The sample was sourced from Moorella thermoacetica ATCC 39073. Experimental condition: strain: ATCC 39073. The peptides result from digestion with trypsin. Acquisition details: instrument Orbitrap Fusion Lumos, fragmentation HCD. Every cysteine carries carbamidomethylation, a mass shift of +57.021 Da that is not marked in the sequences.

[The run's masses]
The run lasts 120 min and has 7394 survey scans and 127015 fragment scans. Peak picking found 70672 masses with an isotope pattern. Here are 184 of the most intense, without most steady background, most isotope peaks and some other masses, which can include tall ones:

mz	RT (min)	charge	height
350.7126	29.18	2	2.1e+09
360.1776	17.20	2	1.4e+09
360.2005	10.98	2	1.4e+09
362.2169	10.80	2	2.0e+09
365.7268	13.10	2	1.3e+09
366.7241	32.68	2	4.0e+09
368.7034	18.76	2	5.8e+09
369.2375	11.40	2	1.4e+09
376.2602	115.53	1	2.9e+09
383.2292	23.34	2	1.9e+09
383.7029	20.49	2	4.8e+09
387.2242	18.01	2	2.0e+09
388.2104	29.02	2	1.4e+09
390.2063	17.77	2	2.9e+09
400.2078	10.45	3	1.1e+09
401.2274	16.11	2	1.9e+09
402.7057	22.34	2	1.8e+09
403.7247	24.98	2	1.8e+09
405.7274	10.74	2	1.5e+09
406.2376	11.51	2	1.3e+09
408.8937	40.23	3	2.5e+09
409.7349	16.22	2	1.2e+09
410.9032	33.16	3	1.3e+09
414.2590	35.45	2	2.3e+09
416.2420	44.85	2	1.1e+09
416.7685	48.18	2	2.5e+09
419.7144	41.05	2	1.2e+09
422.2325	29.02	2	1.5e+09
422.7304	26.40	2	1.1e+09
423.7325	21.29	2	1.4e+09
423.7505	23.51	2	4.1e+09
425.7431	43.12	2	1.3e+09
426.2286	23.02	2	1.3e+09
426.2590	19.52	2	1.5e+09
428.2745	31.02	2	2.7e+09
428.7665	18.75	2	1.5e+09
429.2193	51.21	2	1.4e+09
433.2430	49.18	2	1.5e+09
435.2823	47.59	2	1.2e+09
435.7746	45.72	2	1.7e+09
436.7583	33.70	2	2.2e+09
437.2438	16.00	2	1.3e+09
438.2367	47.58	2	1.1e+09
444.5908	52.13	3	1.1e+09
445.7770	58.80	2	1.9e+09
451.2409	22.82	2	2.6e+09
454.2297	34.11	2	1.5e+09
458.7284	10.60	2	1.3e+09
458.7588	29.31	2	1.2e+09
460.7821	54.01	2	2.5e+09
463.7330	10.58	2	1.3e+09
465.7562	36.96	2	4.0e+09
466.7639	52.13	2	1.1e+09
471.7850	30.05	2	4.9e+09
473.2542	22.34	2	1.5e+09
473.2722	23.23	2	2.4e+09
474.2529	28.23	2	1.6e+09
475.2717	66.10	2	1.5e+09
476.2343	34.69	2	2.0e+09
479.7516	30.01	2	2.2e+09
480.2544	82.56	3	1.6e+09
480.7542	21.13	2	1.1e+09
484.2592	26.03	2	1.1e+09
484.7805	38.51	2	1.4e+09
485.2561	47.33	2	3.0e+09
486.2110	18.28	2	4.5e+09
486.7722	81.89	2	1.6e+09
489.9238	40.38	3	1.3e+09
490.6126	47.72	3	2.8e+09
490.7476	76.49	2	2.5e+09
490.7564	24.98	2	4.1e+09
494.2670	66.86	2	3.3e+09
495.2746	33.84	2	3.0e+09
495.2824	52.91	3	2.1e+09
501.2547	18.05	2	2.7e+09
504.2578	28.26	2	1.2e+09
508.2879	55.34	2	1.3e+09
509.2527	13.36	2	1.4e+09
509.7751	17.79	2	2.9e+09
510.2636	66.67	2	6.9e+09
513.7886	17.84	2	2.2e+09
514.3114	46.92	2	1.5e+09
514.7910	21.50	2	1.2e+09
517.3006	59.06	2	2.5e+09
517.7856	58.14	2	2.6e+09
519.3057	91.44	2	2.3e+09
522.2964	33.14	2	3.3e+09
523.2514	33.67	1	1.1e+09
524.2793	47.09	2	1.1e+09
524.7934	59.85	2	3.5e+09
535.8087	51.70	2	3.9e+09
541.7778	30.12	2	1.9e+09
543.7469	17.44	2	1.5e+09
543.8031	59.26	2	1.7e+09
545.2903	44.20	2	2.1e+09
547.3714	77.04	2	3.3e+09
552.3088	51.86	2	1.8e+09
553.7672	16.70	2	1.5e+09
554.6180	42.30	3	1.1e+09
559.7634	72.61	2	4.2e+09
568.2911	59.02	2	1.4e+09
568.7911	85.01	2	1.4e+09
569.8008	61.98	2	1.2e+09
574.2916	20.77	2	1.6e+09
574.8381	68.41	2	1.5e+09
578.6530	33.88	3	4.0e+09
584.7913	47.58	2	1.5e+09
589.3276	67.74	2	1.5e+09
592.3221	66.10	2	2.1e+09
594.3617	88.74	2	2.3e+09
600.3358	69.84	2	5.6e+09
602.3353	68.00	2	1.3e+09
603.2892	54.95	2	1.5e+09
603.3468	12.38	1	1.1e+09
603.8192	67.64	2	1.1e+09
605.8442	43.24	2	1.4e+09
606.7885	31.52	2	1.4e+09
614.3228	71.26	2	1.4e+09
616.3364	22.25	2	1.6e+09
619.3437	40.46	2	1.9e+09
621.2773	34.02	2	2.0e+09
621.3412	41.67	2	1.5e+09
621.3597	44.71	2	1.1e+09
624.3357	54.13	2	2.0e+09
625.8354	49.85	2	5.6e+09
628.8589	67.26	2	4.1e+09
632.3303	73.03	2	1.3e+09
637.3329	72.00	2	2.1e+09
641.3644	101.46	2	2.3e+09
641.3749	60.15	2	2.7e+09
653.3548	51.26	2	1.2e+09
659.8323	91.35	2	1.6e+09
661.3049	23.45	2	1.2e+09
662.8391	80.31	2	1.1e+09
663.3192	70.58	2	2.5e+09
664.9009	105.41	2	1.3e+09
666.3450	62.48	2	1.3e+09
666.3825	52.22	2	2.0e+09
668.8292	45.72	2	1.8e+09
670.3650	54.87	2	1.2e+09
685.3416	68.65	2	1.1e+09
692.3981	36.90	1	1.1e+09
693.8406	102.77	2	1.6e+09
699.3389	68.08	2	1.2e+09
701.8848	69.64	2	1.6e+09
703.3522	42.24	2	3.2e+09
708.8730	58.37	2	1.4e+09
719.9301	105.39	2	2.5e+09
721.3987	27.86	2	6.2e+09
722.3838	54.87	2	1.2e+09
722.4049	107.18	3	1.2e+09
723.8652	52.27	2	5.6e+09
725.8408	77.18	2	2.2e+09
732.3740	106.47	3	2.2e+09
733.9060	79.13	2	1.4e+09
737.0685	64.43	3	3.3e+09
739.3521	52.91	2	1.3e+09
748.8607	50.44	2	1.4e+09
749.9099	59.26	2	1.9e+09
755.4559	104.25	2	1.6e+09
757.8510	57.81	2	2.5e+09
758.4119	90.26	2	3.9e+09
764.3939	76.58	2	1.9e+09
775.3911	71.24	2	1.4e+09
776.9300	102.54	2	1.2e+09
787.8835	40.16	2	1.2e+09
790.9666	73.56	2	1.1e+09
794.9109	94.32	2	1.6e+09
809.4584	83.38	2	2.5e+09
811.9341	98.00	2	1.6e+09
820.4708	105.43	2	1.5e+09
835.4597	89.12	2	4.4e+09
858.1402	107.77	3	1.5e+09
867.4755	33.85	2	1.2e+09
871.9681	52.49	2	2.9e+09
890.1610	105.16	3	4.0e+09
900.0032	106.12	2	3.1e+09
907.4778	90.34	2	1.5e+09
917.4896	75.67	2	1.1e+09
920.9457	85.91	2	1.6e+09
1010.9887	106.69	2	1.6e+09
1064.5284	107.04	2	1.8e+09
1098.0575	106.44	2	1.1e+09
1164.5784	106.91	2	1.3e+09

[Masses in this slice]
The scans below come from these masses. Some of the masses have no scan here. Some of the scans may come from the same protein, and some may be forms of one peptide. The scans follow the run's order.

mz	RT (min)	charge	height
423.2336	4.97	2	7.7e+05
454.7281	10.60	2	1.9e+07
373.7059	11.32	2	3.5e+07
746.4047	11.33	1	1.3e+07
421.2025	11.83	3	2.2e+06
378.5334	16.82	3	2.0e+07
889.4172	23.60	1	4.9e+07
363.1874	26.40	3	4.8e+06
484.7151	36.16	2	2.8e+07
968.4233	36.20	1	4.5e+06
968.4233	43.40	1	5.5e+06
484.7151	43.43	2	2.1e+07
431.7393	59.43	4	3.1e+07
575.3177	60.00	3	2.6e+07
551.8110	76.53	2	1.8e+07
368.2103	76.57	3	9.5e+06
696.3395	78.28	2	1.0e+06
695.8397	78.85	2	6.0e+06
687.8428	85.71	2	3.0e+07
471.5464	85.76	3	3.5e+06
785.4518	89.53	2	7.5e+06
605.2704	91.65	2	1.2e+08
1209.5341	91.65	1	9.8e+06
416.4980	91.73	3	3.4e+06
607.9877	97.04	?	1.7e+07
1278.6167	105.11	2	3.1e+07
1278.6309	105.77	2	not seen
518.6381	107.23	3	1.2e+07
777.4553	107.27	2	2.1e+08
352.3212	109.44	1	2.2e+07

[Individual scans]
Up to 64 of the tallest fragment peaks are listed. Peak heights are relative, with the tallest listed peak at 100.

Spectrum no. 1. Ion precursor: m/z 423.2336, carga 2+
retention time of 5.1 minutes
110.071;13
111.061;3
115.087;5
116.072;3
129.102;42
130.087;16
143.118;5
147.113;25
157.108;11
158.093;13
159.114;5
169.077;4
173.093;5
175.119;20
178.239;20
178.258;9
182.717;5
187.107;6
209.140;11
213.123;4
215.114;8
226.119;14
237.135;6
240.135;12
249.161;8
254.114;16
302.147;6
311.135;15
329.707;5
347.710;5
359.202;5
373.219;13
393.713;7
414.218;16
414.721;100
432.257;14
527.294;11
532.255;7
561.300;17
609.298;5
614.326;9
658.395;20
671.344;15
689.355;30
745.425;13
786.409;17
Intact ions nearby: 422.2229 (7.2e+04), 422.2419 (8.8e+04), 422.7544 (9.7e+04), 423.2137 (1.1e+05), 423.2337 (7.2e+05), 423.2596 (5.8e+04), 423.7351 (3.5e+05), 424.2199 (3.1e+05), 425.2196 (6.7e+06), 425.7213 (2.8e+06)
Fragment assignments:
mz,ion
157.108,y1-H2O
158.093,y1-NH3
175.119,y1
215.114,y2-NH3
302.147,y3-NH3
414.721,precursor-NH3(2+)
432.257,y4
527.294,b4
561.300,y5
614.326,b5
671.344,b6
689.355,y6
Candidate peptides:
1. RQEISGR, confident
Source protein: Methyltransferase domain-containing protein (Moth_1645, Q2RHZ2)

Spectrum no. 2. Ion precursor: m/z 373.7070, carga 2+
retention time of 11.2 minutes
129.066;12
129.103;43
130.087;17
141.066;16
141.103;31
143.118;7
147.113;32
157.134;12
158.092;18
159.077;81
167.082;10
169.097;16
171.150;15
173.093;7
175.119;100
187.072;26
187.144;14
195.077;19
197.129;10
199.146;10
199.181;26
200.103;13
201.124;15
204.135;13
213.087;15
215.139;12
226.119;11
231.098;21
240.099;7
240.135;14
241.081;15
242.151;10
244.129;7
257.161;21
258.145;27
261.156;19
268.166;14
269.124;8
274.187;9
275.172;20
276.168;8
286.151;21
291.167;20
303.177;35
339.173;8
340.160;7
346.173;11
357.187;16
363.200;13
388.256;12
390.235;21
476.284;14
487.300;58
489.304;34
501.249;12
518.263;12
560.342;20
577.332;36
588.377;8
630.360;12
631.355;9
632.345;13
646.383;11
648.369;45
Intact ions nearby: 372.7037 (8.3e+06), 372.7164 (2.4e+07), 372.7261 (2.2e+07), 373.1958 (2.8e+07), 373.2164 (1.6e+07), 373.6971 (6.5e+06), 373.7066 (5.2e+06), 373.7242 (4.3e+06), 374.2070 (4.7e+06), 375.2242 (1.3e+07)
Fragment assignments:
mz,ion
129.103,y1-H2O
130.087,y1-NH3
147.113,y1
159.077,a2
187.072,b2
226.119,internal AAT-H2O
240.099,b3-H2O
244.129,internal AAT
257.161,y2-H2O
258.145,y2-NH3
275.172,y2
388.256,y3
489.304,y4
560.342,y5
Candidate peptides:
1. DAATLQK, probable
Source protein: Methyltransferase domain-containing protein (Moth_1645, Q2RHZ2)

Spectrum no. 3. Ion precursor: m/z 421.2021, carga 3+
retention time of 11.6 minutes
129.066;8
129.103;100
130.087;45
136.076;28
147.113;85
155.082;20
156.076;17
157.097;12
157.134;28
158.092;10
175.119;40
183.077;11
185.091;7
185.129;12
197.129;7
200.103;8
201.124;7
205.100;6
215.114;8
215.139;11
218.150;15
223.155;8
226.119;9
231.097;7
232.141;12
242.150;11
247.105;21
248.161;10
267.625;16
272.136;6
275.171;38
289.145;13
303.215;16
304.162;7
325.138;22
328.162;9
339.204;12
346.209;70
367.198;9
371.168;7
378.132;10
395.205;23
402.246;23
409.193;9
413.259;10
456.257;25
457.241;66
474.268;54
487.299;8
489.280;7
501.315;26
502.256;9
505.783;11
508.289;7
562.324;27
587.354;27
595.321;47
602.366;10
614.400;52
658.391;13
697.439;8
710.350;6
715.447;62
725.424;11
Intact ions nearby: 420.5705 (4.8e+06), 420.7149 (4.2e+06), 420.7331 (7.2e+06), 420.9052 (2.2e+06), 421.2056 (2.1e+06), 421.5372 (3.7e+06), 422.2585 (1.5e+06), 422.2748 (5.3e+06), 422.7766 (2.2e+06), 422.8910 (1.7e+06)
Fragment assignments:
mz,ion
136.076,immonium Y
158.092,y1-NH3
175.119,y1
215.114,y2-NH3
231.097,a2
232.141,y2
267.625,b4-H2O(2+)
325.138,b5-H2O(2+)
395.205,y3
502.256,y8(2+)
508.289,y4
595.321,y5
710.350,y6
Candidate peptides:
1. EEHRN[+0.9840]SLYGR, confident
Source protein: Methyltransferase domain-containing protein (Moth_1645, Q2RHZ2)

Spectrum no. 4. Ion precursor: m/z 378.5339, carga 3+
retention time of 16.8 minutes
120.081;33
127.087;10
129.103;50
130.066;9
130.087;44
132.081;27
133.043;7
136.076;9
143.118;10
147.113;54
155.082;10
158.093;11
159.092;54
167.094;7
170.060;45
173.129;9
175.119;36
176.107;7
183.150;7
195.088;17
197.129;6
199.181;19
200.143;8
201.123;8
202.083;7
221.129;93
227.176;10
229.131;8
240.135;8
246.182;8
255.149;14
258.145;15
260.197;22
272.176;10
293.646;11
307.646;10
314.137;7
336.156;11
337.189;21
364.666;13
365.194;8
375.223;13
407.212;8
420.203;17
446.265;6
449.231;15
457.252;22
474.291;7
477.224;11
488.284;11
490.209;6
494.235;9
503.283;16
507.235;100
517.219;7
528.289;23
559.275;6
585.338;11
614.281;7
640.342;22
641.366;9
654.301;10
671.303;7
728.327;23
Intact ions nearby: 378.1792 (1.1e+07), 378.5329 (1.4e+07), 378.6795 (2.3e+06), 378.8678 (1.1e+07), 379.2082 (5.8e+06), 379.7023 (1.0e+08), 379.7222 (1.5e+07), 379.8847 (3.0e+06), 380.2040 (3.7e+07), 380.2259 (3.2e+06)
Fragment assignments:
mz,ion
129.103,y1-H2O
130.066,y2-NH3(2+)
130.087,y1-NH3
147.113,y1
159.092,immonium W
258.145,y2-H2O
272.176,a2
365.194,internal HGGL
446.265,y4
503.283,y5
640.342,y6
Candidate peptides:
1. WLGHHGGLEK, probable
Source protein: Methyltransferase domain-containing protein (Moth_1645, Q2RHZ2)

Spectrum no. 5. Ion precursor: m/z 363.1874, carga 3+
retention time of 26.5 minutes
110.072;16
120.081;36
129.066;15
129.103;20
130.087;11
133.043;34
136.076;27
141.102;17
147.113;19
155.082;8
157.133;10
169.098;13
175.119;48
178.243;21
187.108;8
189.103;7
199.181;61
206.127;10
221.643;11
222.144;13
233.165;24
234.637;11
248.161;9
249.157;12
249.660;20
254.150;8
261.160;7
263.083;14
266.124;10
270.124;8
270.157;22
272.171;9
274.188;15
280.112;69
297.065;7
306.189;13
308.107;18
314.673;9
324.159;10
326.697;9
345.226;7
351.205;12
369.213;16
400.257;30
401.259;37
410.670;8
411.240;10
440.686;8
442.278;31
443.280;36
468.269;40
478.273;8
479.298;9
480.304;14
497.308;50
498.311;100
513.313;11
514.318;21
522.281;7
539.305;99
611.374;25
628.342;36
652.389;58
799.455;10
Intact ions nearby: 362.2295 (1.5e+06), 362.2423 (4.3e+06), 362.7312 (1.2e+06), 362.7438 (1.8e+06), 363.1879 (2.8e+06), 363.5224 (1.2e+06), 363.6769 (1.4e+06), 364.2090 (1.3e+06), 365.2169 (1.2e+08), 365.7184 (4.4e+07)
Fragment assignments:
mz,ion
110.072,immonium H
120.081,immonium F
129.066,b2
133.043,immonium C(cam)
175.119,y1
206.127,y3(2+)
234.637,y4(2+)
266.124,internal AGH
270.157,y5(2+)
274.188,y2
326.697,y6(2+)
468.269,y4
522.281,y5-NH3
539.305,y5
652.389,y6
799.455,y7
Candidate peptides:
1. GACFLAGHVR, confident
Source protein: Methyltransferase domain-containing protein (Moth_1645, Q2RHZ2)

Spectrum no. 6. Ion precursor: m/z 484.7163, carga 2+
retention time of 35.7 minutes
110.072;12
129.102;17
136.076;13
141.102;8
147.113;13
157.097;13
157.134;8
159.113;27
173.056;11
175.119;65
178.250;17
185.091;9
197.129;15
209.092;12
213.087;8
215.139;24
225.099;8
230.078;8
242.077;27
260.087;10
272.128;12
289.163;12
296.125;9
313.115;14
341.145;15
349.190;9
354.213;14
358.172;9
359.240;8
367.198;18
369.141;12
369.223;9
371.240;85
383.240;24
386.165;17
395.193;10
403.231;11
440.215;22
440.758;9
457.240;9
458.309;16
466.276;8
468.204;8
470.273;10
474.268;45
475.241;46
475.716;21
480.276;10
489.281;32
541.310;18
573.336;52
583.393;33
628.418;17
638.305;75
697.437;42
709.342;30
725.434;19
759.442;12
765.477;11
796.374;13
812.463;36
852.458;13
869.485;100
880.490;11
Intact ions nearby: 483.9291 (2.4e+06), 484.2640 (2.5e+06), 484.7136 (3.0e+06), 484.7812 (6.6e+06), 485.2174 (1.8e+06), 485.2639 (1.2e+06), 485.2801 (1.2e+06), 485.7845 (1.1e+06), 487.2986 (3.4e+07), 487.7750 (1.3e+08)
Fragment assignments:
mz,ion
136.076,immonium Y
173.056,b2
175.119,y1
242.077,b3-H2O
260.087,b3
289.163,y2
313.115,b4-H2O
475.241,y3
638.305,y4
709.342,y5
796.374,y6
Candidate peptides:
1. DGSAYWNR, confident
Source protein: Methyltransferase domain-containing protein (Moth_1645, Q2RHZ2)
Likely co-fragmented peptide: VGDNVLPVR (2+, m/z 484.78): b2 157.097, y3 371.240, b4 386.165, y5 583.393, y6 697.437, y7 812.463, y8 869.485

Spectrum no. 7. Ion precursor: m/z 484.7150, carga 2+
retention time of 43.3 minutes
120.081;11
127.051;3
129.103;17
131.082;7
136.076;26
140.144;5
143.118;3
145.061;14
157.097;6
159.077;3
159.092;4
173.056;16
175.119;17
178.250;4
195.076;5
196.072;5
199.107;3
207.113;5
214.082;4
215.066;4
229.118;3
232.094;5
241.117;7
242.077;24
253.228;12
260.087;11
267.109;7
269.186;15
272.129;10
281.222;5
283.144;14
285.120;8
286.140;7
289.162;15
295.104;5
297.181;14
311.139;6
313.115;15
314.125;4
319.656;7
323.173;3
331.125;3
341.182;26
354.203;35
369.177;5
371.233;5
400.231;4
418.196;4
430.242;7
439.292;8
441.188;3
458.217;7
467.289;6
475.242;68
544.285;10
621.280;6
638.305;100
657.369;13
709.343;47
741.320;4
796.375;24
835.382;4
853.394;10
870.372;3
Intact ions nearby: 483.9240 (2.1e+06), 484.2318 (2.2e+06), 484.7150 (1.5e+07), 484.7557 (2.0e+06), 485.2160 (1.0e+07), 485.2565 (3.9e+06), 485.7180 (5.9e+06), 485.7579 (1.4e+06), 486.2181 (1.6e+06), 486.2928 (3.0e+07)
Same precursor as scan 6, but 8 min later. Shared peaks include scan 6's b2, b3, y1, y2, y3, y4, y5 and y6.
Fragment assignments:
mz,ion
131.082,internal SA-CO
136.076,immonium Y
145.061,a2
159.077,internal SA
159.092,immonium W
173.056,b2
175.119,y1
232.094,a3
242.077,b3-H2O
260.087,b3
289.162,y2
311.139,y4-NH3(2+)
313.115,b4-H2O
319.656,y4(2+)
331.125,b4
418.196,y7-H2O(2+)
458.217,y3-NH3
475.242,y3
621.280,y4-NH3
638.305,y4
709.343,y5
796.375,y6
835.382,y7-H2O
853.394,y7
Candidate peptides:
1. DGSAYWNR, confident
Source protein: Methyltransferase domain-containing protein (Moth_1645, Q2RHZ2)

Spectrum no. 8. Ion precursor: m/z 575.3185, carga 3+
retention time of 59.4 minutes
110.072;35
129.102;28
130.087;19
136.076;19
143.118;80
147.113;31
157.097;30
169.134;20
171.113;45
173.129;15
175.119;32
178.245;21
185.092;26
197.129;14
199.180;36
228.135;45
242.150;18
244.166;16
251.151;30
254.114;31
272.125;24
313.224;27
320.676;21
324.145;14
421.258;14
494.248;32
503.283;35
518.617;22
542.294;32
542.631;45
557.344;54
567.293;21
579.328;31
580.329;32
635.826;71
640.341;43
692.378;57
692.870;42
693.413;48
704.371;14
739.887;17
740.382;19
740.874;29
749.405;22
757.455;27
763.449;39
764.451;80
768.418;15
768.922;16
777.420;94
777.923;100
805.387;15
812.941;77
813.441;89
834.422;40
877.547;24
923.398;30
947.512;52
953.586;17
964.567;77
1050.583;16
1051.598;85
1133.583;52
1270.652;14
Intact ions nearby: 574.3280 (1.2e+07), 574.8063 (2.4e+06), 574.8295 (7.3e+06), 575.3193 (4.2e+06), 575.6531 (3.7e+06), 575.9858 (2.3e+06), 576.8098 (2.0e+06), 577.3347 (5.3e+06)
Against scan 4, the neutral mass is about 590.35 Da heavier. The peaks in common include that scan's y1, y5 and y6.
Fragment assignments:
mz,ion
110.072,immonium H
129.102,y1-H2O
130.087,y1-NH3
143.118,a2
147.113,y1
171.113,b2
228.135,b3
242.150,internal AGI
320.676,y6(2+)
421.258,internal GILH
494.248,internal HWLG
503.283,y5
518.617,y14(3+)
542.294,y15(3+)
542.631,y15(3+) M+1
567.293,y10(2+)
635.826,y11(2+)
640.341,y6
768.418,y14-H2O(2+)
768.922,y14-H2O(2+) M+1
777.420,y14(2+)
777.923,y14(2+) M+1
812.941,y15(2+)
813.441,y15(2+) M+1
834.422,y8
947.512,y9
1133.583,y10
1270.652,y11
Candidate peptides:
1. VAGILHWLGHHGGLEK, confident
Source protein: Methyltransferase domain-containing protein (Moth_1645, Q2RHZ2)

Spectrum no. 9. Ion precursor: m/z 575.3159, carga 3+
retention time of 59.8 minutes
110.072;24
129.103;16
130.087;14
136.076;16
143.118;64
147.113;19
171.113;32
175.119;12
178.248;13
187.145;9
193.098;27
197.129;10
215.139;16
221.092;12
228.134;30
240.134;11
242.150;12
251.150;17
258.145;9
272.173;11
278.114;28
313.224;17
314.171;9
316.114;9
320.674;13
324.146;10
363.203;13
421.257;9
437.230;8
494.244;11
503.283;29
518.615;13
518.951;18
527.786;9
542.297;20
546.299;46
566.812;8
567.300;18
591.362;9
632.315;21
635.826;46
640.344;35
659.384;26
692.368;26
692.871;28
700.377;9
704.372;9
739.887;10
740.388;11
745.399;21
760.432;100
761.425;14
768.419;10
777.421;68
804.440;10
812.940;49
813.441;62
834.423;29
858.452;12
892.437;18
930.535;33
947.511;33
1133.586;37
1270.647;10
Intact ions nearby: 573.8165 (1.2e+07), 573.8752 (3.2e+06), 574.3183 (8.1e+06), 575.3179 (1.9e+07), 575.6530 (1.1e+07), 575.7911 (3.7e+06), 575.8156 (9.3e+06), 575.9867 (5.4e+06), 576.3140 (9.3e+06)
Same precursor as scan 8 and at about the same time. The peaks in common include scan 8's y10, y10(2+), y11, y11(2+), y14(2+), y14(3+), y15(2+) and y15(3+).
Fragment assignments:
mz,ion
110.072,immonium H
129.103,y1-H2O
130.087,y1-NH3
143.118,a2
147.113,y1
171.113,b2
228.134,b3
242.150,internal AGI
251.150,internal LH
258.145,y2-H2O
320.674,y6(2+)
324.146,internal HW
421.257,internal GILH
437.230,internal LHW
503.283,y5
518.615,y14(3+)
518.951,y14(3+) M+1
542.297,y15(3+)
567.300,y10(2+)
591.362,b6
635.826,y11(2+)
640.344,y6
692.368,y12(2+)
692.871,y12(2+) M+1
768.419,y14-H2O(2+)
777.421,y14(2+)
812.940,y15(2+)
813.441,y15(2+) M+1
834.423,y8
947.511,y9
1133.586,y10
1270.647,y11
Candidate peptides:
1. VAGILHWLGHHGGLEK, confident
Source protein: Methyltransferase domain-containing protein (Moth_1645, Q2RHZ2)
Likely co-fragmented peptide: GYGITLGNSLR (2+, m/z 575.81): y1 175.119, b2 221.092, b3 278.114, y5 546.299, y6 659.384, y7 760.432, y9 930.535

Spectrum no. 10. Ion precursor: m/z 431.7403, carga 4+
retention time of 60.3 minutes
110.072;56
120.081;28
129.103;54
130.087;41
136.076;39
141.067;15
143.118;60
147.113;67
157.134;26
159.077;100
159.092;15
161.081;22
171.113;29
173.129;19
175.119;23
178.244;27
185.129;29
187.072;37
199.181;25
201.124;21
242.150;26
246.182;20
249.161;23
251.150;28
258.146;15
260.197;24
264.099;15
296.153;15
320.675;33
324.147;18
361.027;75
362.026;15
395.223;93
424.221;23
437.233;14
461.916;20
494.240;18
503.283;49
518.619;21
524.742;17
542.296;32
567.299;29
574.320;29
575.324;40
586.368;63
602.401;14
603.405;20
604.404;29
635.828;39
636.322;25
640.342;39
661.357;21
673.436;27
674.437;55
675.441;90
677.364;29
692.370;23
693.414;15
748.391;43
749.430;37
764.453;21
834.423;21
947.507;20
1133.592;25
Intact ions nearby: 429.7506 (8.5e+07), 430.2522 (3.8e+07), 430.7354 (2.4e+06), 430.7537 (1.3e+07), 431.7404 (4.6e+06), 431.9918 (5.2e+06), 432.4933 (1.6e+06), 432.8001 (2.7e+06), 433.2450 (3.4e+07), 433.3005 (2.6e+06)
Same neutral mass as scan 8, at another charge. Shared peaks include that scan's y6(2+), y8, y9, y10, y10(2+), y11(2+), y14(3+) and y15(3+).
Fragment assignments:
mz,ion
110.072,immonium H
129.103,y1-H2O
130.087,y1-NH3
143.118,a2
147.113,y1
159.092,immonium W
171.113,b2
242.150,internal AGI
258.146,y2-H2O
320.675,y6(2+)
424.221,y11(3+)
437.233,internal LHW
461.916,y12(3+)
503.283,y5
518.619,y14(3+)
542.296,y15(3+)
567.299,y10(2+)
575.324,precursor(3+)
635.828,y11(2+)
640.342,y6
692.370,y12(2+)
834.423,y8
947.507,y9
1133.592,y10
Candidate peptides:
1. VAGILHWLGHHGGLEK, confident
Source protein: Methyltransferase domain-containing protein (Moth_1645, Q2RHZ2)

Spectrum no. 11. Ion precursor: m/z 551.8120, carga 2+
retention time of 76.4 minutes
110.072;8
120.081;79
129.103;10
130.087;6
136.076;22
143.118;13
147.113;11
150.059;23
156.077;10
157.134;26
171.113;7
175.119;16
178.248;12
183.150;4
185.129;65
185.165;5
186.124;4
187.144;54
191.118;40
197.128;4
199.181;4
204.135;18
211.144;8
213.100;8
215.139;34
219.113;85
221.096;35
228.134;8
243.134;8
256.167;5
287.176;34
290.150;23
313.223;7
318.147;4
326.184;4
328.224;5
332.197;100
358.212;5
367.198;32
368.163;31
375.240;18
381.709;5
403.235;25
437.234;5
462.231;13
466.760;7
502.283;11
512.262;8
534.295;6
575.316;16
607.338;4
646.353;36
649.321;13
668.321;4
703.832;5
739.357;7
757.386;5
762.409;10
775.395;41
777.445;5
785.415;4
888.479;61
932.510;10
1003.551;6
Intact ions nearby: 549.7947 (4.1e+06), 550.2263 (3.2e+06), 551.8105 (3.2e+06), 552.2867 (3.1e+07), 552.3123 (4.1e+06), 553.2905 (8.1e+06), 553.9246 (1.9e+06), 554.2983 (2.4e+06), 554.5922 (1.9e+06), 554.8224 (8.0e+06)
Against scan 9, the neutral mass is about 621.32 Da lighter. The peaks in common include scan 9's b2 and b3. Shifted by that mass, divided by the ion's charge: that scan's y8 to 213.100 (y2 here), y10 to 512.262 (y4 here), y11 to 649.321 (y5 here), y12(2+) to 381.709 (y6(2+) here), y14(2+) to 466.760 (y8(2+) here).
Fragment assignments:
mz,ion
110.072,immonium H
143.118,a2
156.077,y1
171.113,b2
213.100,y2
228.134,b3
287.176,b6-H2O(2+)
326.184,y3
381.709,y6(2+)
466.760,y8(2+)
502.283,y9(2+)
512.262,y4
649.321,y5
762.409,y6
777.445,b7
932.510,y8
1003.551,y9
Candidate peptides:
1. VAGILHWLGH, probable
Source protein: Methyltransferase domain-containing protein (Moth_1645, Q2RHZ2)

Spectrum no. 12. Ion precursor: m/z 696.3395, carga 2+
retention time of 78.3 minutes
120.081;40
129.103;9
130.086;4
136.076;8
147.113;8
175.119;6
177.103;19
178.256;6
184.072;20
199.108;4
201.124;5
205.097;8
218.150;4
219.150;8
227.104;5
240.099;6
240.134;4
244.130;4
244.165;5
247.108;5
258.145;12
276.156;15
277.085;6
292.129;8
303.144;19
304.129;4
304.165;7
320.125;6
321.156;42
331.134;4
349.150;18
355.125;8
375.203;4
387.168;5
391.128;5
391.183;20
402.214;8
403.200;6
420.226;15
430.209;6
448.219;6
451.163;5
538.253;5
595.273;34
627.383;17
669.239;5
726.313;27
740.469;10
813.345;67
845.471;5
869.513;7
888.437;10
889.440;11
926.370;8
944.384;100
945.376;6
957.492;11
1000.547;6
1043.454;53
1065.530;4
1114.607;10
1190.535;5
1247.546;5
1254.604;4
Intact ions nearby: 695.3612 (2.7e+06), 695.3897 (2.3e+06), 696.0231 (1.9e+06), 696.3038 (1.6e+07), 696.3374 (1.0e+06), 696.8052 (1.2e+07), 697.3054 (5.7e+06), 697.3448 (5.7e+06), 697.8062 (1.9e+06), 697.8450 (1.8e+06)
Fragment assignments:
mz,ion
175.119,y1
277.085,b2
304.165,y2
391.128,b3
627.383,y5
740.469,y6
869.513,y7
1000.547,y8
1114.607,y9
Candidate peptides:
1. M[+15.9949]ENMELPLLER selected as M+1, probable
Source protein: Methyltransferase domain-containing protein (Moth_1645, Q2RHZ2)

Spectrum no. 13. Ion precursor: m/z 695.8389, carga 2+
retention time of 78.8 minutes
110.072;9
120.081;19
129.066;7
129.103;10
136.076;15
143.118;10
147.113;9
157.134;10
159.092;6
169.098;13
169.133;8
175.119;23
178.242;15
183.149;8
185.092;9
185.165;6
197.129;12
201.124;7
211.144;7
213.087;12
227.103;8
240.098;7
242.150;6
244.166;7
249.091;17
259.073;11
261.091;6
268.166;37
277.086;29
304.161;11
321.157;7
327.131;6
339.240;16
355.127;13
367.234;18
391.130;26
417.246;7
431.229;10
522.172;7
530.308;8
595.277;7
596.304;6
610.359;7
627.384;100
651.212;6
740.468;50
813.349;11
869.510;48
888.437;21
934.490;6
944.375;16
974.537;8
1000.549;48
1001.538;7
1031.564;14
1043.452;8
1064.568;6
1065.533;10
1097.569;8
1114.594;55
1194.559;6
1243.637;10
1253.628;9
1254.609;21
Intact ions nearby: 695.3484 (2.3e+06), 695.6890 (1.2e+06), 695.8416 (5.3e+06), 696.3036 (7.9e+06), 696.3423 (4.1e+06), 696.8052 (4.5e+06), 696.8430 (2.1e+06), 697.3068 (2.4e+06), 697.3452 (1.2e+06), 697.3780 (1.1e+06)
Fragment assignments:
mz,ion
175.119,y1
183.149,internal LP-CO
211.144,internal LP
213.087,b2-CH4SO
249.091,a2
259.073,b2-H2O
261.091,internal ME
277.086,b2
304.161,y2
327.131,b3-CH4SO
391.130,b3
417.246,y3
522.172,b4
610.359,y5-NH3
627.384,y5
651.212,b5
740.468,y6
869.510,y7
1000.549,y8
1097.569,y9-NH3
1114.594,y9
1243.637,y10
Candidate peptides:
1. M[+15.9949]ENMELPLLER, confident
Source protein: Methyltransferase domain-containing protein (Moth_1645, Q2RHZ2)

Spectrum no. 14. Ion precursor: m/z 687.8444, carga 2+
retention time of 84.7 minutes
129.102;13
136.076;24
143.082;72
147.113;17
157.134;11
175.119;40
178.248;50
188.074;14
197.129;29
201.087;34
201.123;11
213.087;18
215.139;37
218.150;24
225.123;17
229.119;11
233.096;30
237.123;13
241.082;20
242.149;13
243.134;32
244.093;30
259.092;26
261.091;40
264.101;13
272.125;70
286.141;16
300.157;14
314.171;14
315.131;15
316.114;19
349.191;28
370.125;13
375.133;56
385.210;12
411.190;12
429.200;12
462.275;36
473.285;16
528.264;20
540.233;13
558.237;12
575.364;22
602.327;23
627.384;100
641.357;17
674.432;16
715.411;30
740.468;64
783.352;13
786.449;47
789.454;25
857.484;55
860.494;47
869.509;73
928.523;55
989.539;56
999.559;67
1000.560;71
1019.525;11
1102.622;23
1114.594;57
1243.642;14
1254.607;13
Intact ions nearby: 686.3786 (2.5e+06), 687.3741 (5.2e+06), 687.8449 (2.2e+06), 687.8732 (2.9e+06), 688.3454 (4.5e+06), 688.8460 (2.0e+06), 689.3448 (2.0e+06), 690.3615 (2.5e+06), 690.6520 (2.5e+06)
Against scan 13, the neutral mass is about 15.99 Da lighter. The peaks in common include scan 13's y1, y5, y6, y7, y8, y9 and y10. Moved by the same mass: that scan's b2 to 261.091, b3 to 375.133.
Fragment assignments:
mz,ion
175.119,y1
233.096,a2
261.091,b2
375.133,b3
627.384,y5
740.468,y6
869.509,y7
1000.560,y8
1114.594,y9
1243.642,y10
Candidate peptides:
1. MENMELPLLER, confident
Source protein: Methyltransferase domain-containing protein (Moth_1645, Q2RHZ2)
Likely co-fragmented peptide: AAELEADVILMAK (2+, m/z 687.37): b2 143.082, y1 147.113, y2 218.150, b3 272.125, y3 349.191, b4 385.210, y4 462.275, y5 575.364, y6 674.432, y7 789.454, y8 860.494, y9 989.539, y10 1102.622

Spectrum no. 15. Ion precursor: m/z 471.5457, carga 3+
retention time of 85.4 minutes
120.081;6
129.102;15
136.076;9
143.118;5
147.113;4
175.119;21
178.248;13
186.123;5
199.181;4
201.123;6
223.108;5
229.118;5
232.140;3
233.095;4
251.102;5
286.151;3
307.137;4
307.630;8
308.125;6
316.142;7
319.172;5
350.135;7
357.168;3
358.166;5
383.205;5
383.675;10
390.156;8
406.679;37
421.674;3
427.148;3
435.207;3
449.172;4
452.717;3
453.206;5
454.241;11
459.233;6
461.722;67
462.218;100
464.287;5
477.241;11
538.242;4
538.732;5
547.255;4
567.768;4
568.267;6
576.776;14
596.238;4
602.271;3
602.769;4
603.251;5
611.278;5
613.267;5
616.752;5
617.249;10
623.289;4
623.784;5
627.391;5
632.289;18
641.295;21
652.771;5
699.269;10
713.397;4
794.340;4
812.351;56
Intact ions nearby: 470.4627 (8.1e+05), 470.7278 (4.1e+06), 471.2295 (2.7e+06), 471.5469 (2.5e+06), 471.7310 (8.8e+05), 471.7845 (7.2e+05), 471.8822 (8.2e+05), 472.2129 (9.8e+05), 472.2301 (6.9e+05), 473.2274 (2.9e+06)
Fragment assignments:
mz,ion
175.119,y1
233.095,a2
286.151,y2-H2O
454.241,y7(2+)
567.768,y9-H2O(2+)
568.267,y9-NH3(2+)
576.776,y9(2+)
627.391,y5
632.289,y10-H2O(2+)
641.295,y10(2+)
Candidate peptides:
1. MENMELPLLER, carrying a calcium ion in place of two protons (+37.947 Da) at an undetermined site, probable
Source protein: Methyltransferase domain-containing protein (Moth_1645, Q2RHZ2)

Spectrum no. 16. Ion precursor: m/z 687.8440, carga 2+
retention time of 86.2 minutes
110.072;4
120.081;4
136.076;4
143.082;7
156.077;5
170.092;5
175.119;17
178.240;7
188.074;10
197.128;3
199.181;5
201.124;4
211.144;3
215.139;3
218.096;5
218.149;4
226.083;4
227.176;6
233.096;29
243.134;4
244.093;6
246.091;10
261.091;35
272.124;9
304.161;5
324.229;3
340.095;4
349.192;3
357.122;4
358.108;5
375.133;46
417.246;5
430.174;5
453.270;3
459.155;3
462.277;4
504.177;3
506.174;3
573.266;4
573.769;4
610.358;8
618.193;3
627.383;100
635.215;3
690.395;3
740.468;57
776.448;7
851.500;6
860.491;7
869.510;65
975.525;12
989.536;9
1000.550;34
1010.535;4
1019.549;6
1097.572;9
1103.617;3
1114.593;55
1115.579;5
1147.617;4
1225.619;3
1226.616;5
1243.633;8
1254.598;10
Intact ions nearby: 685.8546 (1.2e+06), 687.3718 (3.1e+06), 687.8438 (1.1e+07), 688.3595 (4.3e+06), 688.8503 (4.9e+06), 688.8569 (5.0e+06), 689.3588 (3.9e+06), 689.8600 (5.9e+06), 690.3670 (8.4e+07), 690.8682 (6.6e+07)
The same precursor as scan 14, but 2 min later. Recurring here: that scan's b3, y1, y5, y6, y7, y8, y9 and y10.
Fragment assignments:
mz,ion
175.119,y1
199.181,internal LL-CO
211.144,internal LP
215.139,internal EL-CO
218.096,internal NM-CO
226.083,internal EN-H2O
227.176,internal LL
233.096,a2
243.134,internal EL
244.093,internal EN
246.091,internal NM
261.091,b2
304.161,y2
324.229,internal LPL
357.122,b3-H2O
358.108,b3-NH3
375.133,b3
417.246,y3
453.270,internal ELPL
504.177,internal ENME
506.174,b4
610.358,y5-NH3
618.193,b5-NH3
627.383,y5
635.215,b5
740.468,y6
851.500,y7-H2O
869.510,y7
1000.550,y8
1097.572,y9-NH3
1114.593,y9
1225.619,y10-H2O
1226.616,y10-NH3
1243.633,y10
Candidate peptides:
1. MENMELPLLER, confident
Source protein: Methyltransferase domain-containing protein (Moth_1645, Q2RHZ2)
Likely co-fragmented peptide: AAELEADVILMAK (2+, m/z 687.37): b2 143.082, y2 218.149, b3 272.124, y3 349.192, y4 462.277, y8 860.491, y9 989.536

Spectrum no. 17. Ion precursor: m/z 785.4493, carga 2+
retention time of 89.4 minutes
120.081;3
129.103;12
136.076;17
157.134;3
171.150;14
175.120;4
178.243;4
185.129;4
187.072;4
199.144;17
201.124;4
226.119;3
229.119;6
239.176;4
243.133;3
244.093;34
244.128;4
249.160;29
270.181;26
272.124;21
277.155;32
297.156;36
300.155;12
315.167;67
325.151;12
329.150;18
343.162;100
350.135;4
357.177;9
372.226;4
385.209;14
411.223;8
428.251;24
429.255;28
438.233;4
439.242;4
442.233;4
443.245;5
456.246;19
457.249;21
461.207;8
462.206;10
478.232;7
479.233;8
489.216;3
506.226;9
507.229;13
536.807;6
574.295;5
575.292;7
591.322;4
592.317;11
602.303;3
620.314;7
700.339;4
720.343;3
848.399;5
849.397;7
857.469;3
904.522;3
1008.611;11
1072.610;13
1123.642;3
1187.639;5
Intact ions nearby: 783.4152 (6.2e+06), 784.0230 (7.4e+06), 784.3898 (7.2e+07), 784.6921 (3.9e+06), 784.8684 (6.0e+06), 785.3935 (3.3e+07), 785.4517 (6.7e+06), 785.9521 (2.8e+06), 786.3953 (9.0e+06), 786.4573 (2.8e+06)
Fragment assignments:
mz,ion
129.103,y1-H2O
171.150,a2
199.144,b2
270.181,b3
536.807,y10(2+)
904.522,y8
1008.611,y10-CH4SO
1072.610,y10
1123.642,y11-CH4SO
1187.639,y11
Candidate peptides:
1. VVALDPAAEM[+15.9949]LAILK, probable
Source protein: Methyltransferase domain-containing protein (Moth_1645, Q2RHZ2)

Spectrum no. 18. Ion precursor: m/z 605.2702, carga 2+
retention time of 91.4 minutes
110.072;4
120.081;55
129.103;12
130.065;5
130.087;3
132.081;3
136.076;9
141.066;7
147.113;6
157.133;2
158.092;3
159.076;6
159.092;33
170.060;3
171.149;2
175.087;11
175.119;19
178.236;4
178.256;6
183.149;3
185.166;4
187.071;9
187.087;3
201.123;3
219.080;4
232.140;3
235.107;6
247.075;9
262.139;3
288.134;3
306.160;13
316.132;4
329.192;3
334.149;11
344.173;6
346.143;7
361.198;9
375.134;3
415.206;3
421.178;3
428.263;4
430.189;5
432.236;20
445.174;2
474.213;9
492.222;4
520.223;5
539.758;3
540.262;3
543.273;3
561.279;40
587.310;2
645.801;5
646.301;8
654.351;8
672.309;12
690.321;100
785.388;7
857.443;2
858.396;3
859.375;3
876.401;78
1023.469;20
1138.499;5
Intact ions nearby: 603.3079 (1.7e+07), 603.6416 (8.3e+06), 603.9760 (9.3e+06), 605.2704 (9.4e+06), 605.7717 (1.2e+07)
Fragment assignments:
mz,ion
120.081,immonium F
158.092,y1-NH3
159.076,a2
159.092,immonium W
175.119,y1
187.071,b2
316.132,b3-H2O
344.173,y2-NH3
361.198,y2
415.206,y3-NH3
430.189,y6-NH3(2+)
432.236,y3
445.174,internal WEE
492.222,a4
520.223,b4
543.273,y4-H2O
561.279,y4
672.309,y5-H2O
690.321,y5
858.396,y6-H2O
859.375,y6-NH3
876.401,y6
1023.469,y7
1138.499,y8
Candidate peptides:
1. ADFWEEAWR, confident
Source protein: Methyltransferase domain-containing protein (Moth_1645, Q2RHZ2)

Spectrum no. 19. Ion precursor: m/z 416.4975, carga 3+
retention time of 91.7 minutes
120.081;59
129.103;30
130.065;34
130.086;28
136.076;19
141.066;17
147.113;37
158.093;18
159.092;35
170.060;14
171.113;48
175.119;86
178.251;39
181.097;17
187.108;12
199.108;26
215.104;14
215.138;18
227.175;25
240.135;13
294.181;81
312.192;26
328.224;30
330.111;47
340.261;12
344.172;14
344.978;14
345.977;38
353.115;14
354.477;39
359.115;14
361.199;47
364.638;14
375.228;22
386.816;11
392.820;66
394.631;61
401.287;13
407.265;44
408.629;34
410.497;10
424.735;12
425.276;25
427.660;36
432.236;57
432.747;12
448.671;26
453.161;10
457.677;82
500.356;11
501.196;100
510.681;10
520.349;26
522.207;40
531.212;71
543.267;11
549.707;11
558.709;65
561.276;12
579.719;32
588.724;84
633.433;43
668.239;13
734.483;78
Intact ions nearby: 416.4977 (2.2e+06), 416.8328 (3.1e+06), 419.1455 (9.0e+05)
Compared with scan 18, the neutral mass is about 37.94 Da heavier. The peaks in common include that scan's y1, y2, y3 and y4.
Fragment assignments:
mz,ion
120.081,immonium F
158.093,y1-NH3
159.092,immonium W
175.119,y1
344.172,y2-NH3
354.477,y7(3+)
361.199,y2
364.638,y5(2+)
392.820,y8(3+)
410.497,precursor-H2O(3+)
432.236,y3
448.671,y6-H2O(2+)
457.677,y6(2+)
522.207,y7-H2O(2+)
531.212,y7(2+)
543.267,y4-H2O
561.276,y4
579.719,y8-H2O(2+)
588.724,y8(2+)
Candidate peptides:
1. ADFWEEAWR, carrying a calcium ion in place of two protons (+37.947 Da) at an undetermined site, probable
Source protein: Methyltransferase domain-containing protein (Moth_1645, Q2RHZ2)

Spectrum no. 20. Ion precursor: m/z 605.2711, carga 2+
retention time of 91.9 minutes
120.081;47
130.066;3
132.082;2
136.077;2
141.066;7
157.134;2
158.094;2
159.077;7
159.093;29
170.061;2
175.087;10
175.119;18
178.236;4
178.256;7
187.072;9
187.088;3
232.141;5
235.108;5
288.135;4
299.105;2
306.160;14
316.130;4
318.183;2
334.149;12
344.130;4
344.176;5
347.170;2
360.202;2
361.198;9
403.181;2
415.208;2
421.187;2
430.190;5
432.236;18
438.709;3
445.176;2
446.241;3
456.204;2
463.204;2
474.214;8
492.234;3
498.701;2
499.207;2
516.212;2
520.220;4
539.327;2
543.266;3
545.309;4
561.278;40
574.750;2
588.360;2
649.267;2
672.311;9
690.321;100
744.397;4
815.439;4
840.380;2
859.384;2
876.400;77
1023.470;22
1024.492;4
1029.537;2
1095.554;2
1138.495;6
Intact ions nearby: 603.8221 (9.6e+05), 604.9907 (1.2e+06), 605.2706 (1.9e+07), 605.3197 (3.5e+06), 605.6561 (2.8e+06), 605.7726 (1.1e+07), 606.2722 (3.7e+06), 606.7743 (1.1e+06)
Same precursor as scan 18. Shared peaks include scan 18's y1, y2, y3, y4, y5, y6, y7 and y8.
Fragment assignments:
mz,ion
120.081,immonium F
158.094,y1-NH3
159.077,a2
159.093,immonium W
175.119,y1
187.072,b2
316.130,b3-H2O
344.176,y2-NH3
361.198,y2
415.208,y3-NH3
430.190,y6-NH3(2+)
432.236,y3
438.709,y6(2+)
516.212,internal WEEA
520.220,b4
543.266,y4-H2O
561.278,y4
649.267,b5
672.311,y5-H2O
690.321,y5
876.400,y6
1023.470,y7
1138.495,y8
Candidate peptides:
1. ADFWEEAWR, confident
Source protein: Methyltransferase domain-containing protein (Moth_1645, Q2RHZ2)

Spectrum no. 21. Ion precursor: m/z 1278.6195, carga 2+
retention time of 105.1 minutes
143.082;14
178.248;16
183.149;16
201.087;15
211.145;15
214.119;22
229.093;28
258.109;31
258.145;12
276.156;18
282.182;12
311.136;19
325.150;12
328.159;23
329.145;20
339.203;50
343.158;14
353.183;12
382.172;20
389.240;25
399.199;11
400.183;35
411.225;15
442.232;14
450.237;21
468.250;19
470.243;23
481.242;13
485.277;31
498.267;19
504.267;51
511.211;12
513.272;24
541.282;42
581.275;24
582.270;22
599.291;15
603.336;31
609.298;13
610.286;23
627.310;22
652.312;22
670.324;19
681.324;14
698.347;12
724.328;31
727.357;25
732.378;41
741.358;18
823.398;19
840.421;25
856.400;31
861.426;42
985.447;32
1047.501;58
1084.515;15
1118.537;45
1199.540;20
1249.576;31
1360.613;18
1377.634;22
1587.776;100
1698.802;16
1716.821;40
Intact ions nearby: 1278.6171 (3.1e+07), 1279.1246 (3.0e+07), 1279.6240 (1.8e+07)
Fragment assignments:
mz,ion
143.082,b2
183.149,internal PI-CO
201.087,internal AE
211.145,internal PI
214.119,b3
229.093,internal NN
258.109,internal AEG
258.145,y2-H2O
276.156,y2
325.150,b4-H2O
328.159,internal NNV
329.145,internal AAEG
339.203,internal PIQ
343.158,b4
382.172,b5-H2O
389.240,y3
399.199,internal GINN
400.183,b5
470.243,internal PIQM
504.267,y4
513.272,b6
541.282,internal PIQMA
603.336,y5
609.298,b7-H2O
610.286,b7-NH3
627.310,b7
724.328,b8-NH3
727.357,internal PIQMAW
732.378,y6
741.358,b8
823.398,b9-NH3
840.421,b9
861.426,y7
1047.501,y8
1118.537,y9
1249.576,y10
1360.613,y11-NH3
1377.634,y11
1587.776,y13
1698.802,y14-H2O
1716.821,y14
Candidate peptides:
1. AAAEGINNVEPIQMAWEEVDLEK, confident
Source protein: Methyltransferase domain-containing protein (Moth_1645, Q2RHZ2)

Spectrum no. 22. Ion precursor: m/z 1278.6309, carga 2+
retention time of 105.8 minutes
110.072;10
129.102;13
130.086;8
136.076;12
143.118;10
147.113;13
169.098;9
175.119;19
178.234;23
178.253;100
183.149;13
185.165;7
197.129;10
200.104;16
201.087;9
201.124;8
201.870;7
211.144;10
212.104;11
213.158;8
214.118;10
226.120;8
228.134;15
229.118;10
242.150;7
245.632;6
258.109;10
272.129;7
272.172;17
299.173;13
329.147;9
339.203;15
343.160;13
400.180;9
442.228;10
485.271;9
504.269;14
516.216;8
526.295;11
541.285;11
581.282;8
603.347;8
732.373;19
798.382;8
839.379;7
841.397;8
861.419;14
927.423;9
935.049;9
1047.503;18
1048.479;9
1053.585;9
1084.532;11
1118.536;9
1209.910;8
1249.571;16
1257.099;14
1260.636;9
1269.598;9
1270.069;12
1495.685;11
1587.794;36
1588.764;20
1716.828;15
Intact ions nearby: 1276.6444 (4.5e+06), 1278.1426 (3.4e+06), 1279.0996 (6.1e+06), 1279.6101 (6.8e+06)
The same precursor as scan 21. Recurring here: that scan's y5, y6, y7, y8, y9, y10, y13 and y14.
Fragment assignments:
mz,ion
129.102,y1-H2O
130.086,y1-NH3
147.113,y1
214.118,b3
258.109,internal AEG
329.147,internal AAEG
339.203,internal PIQ
343.160,b4
400.180,b5
504.269,y4
603.347,y5
732.373,y6
861.419,y7
1047.503,y8
1118.536,y9
1249.571,y10
1269.598,precursor-H2O(2+)
1587.794,y13
1716.828,y14
Candidate peptides:
1. AAAEGINNVEPIQMAWEEVDLEK, probable
Source protein: Methyltransferase domain-containing protein (Moth_1645, Q2RHZ2)

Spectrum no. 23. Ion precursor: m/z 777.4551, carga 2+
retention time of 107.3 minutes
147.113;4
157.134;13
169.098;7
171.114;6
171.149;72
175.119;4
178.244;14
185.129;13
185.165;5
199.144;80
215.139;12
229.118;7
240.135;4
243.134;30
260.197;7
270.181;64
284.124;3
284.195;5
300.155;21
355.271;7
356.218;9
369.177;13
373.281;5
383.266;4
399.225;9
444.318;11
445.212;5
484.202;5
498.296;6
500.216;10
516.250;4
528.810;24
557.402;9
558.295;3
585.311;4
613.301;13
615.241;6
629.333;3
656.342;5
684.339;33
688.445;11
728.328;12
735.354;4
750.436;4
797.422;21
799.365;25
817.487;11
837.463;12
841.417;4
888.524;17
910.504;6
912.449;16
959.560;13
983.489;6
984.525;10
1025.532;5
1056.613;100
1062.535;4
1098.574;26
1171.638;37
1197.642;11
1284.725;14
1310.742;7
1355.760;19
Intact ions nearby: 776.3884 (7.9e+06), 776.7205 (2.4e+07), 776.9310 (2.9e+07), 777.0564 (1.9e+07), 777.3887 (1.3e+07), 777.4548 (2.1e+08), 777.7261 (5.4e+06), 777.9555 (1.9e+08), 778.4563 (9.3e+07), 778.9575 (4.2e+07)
Compared with scan 17, the neutral mass is about 15.99 Da lighter. Recurring here: scan 17's b2 and b3. Moved by the same mass, divided by the ion's charge: that scan's y8 to 888.524, y10 to 1056.613, y10(2+) to 528.810, y11 to 1171.638.
Fragment assignments:
mz,ion
147.113,y1
157.134,internal AL-CO
169.098,internal PA
171.114,internal VA
171.149,a2
185.129,internal AL
199.144,b2
229.118,internal LD
240.135,internal PAA
260.197,y2
270.181,b3
284.124,internal DPA
284.195,internal VAL
300.155,internal ALD
355.271,y3-H2O
369.177,internal PAAE
373.281,y3
383.266,b4
399.225,internal VALD
444.318,y4
445.212,internal AEML
498.296,b5
500.216,internal PAAEM
528.810,y10(2+)
557.402,y5
613.301,internal PAAEML
688.445,y6
817.487,y7
888.524,y8
959.560,y9
1056.613,y10
1171.638,y11
1284.725,y12
1355.760,y13
Candidate peptides:
1. VVALDPAAEMLAILK, confident
Source protein: Methyltransferase domain-containing protein (Moth_1645, Q2RHZ2)
Likely co-fragmented peptide: IELVNFSYLWLR (2+, m/z 776.93): y1 175.119, b2 243.134, b3 356.218, y6 837.463, y7 984.525, y8 1098.574, y9 1197.642

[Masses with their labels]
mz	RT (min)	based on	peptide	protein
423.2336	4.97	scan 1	RQEISGR	Methyltransferase domain-containing protein (Q2RHZ2)
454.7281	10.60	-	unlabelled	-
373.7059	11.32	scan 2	DAATLQK	Methyltransferase domain-containing protein (Q2RHZ2)
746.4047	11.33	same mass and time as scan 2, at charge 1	DAATLQK	Methyltransferase domain-containing protein (Q2RHZ2)
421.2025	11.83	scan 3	EEHRN[+0.9840]SLYGR	Methyltransferase domain-containing protein (Q2RHZ2)
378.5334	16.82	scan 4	WLGHHGGLEK	Methyltransferase domain-containing protein (Q2RHZ2)
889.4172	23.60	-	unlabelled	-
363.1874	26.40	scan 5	GACFLAGHVR	Methyltransferase domain-containing protein (Q2RHZ2)
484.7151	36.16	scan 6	DGSAYWNR	Methyltransferase domain-containing protein (Q2RHZ2)
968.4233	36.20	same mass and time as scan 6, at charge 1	DGSAYWNR	Methyltransferase domain-containing protein (Q2RHZ2)
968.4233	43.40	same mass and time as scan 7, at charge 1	DGSAYWNR	Methyltransferase domain-containing protein (Q2RHZ2)
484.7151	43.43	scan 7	DGSAYWNR	Methyltransferase domain-containing protein (Q2RHZ2)
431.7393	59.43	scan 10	VAGILHWLGHHGGLEK	Methyltransferase domain-containing protein (Q2RHZ2)
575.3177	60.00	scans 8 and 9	VAGILHWLGHHGGLEK	Methyltransferase domain-containing protein (Q2RHZ2)
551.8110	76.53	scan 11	VAGILHWLGH	Methyltransferase domain-containing protein (Q2RHZ2)
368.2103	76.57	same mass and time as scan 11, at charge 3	VAGILHWLGH	Methyltransferase domain-containing protein (Q2RHZ2)
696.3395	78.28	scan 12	M[+15.9949]ENMELPLLER selected as M+1	Methyltransferase domain-containing protein (Q2RHZ2)
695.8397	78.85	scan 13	M[+15.9949]ENMELPLLER	Methyltransferase domain-containing protein (Q2RHZ2)
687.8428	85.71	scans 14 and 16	MENMELPLLER	Methyltransferase domain-containing protein (Q2RHZ2)
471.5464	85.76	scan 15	MENMELPLLER, carrying a calcium ion in place of two protons (+37.947 Da) at an undetermined site	Methyltransferase domain-containing protein (Q2RHZ2)
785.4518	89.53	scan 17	VVALDPAAEM[+15.9949]LAILK	Methyltransferase domain-containing protein (Q2RHZ2)
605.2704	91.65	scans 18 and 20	ADFWEEAWR	Methyltransferase domain-containing protein (Q2RHZ2)
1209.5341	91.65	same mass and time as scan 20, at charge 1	ADFWEEAWR	Methyltransferase domain-containing protein (Q2RHZ2)
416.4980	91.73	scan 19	ADFWEEAWR with a calcium ion in place of two protons (+37.947 Da); the site is not settled	Methyltransferase domain-containing protein (Q2RHZ2)
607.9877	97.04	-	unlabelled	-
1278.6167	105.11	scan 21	AAAEGINNVEPIQMAWEEVDLEK	Methyltransferase domain-containing protein (Q2RHZ2)
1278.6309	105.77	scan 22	AAAEGINNVEPIQMAWEEVDLEK	Methyltransferase domain-containing protein (Q2RHZ2)
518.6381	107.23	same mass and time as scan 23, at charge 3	VVALDPAAEMLAILK	Methyltransferase domain-containing protein (Q2RHZ2)
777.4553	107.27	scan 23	VVALDPAAEMLAILK	Methyltransferase domain-containing protein (Q2RHZ2)
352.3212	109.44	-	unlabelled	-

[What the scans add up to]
- Scans 1, 2, 3, 4, 5, 6, 7, 8, 9, 10, 11, 12, 13, 14, 15, 16, 17, 18, 19, 20, 21, 22 and 23: 12 peptides of Methyltransferase domain-containing protein (Moth_1645, Q2RHZ2). These scans cover residues 1-30, 36-43, 61-76, 101-115, 118-140, 160-166 and 173-188 of its 292 residues.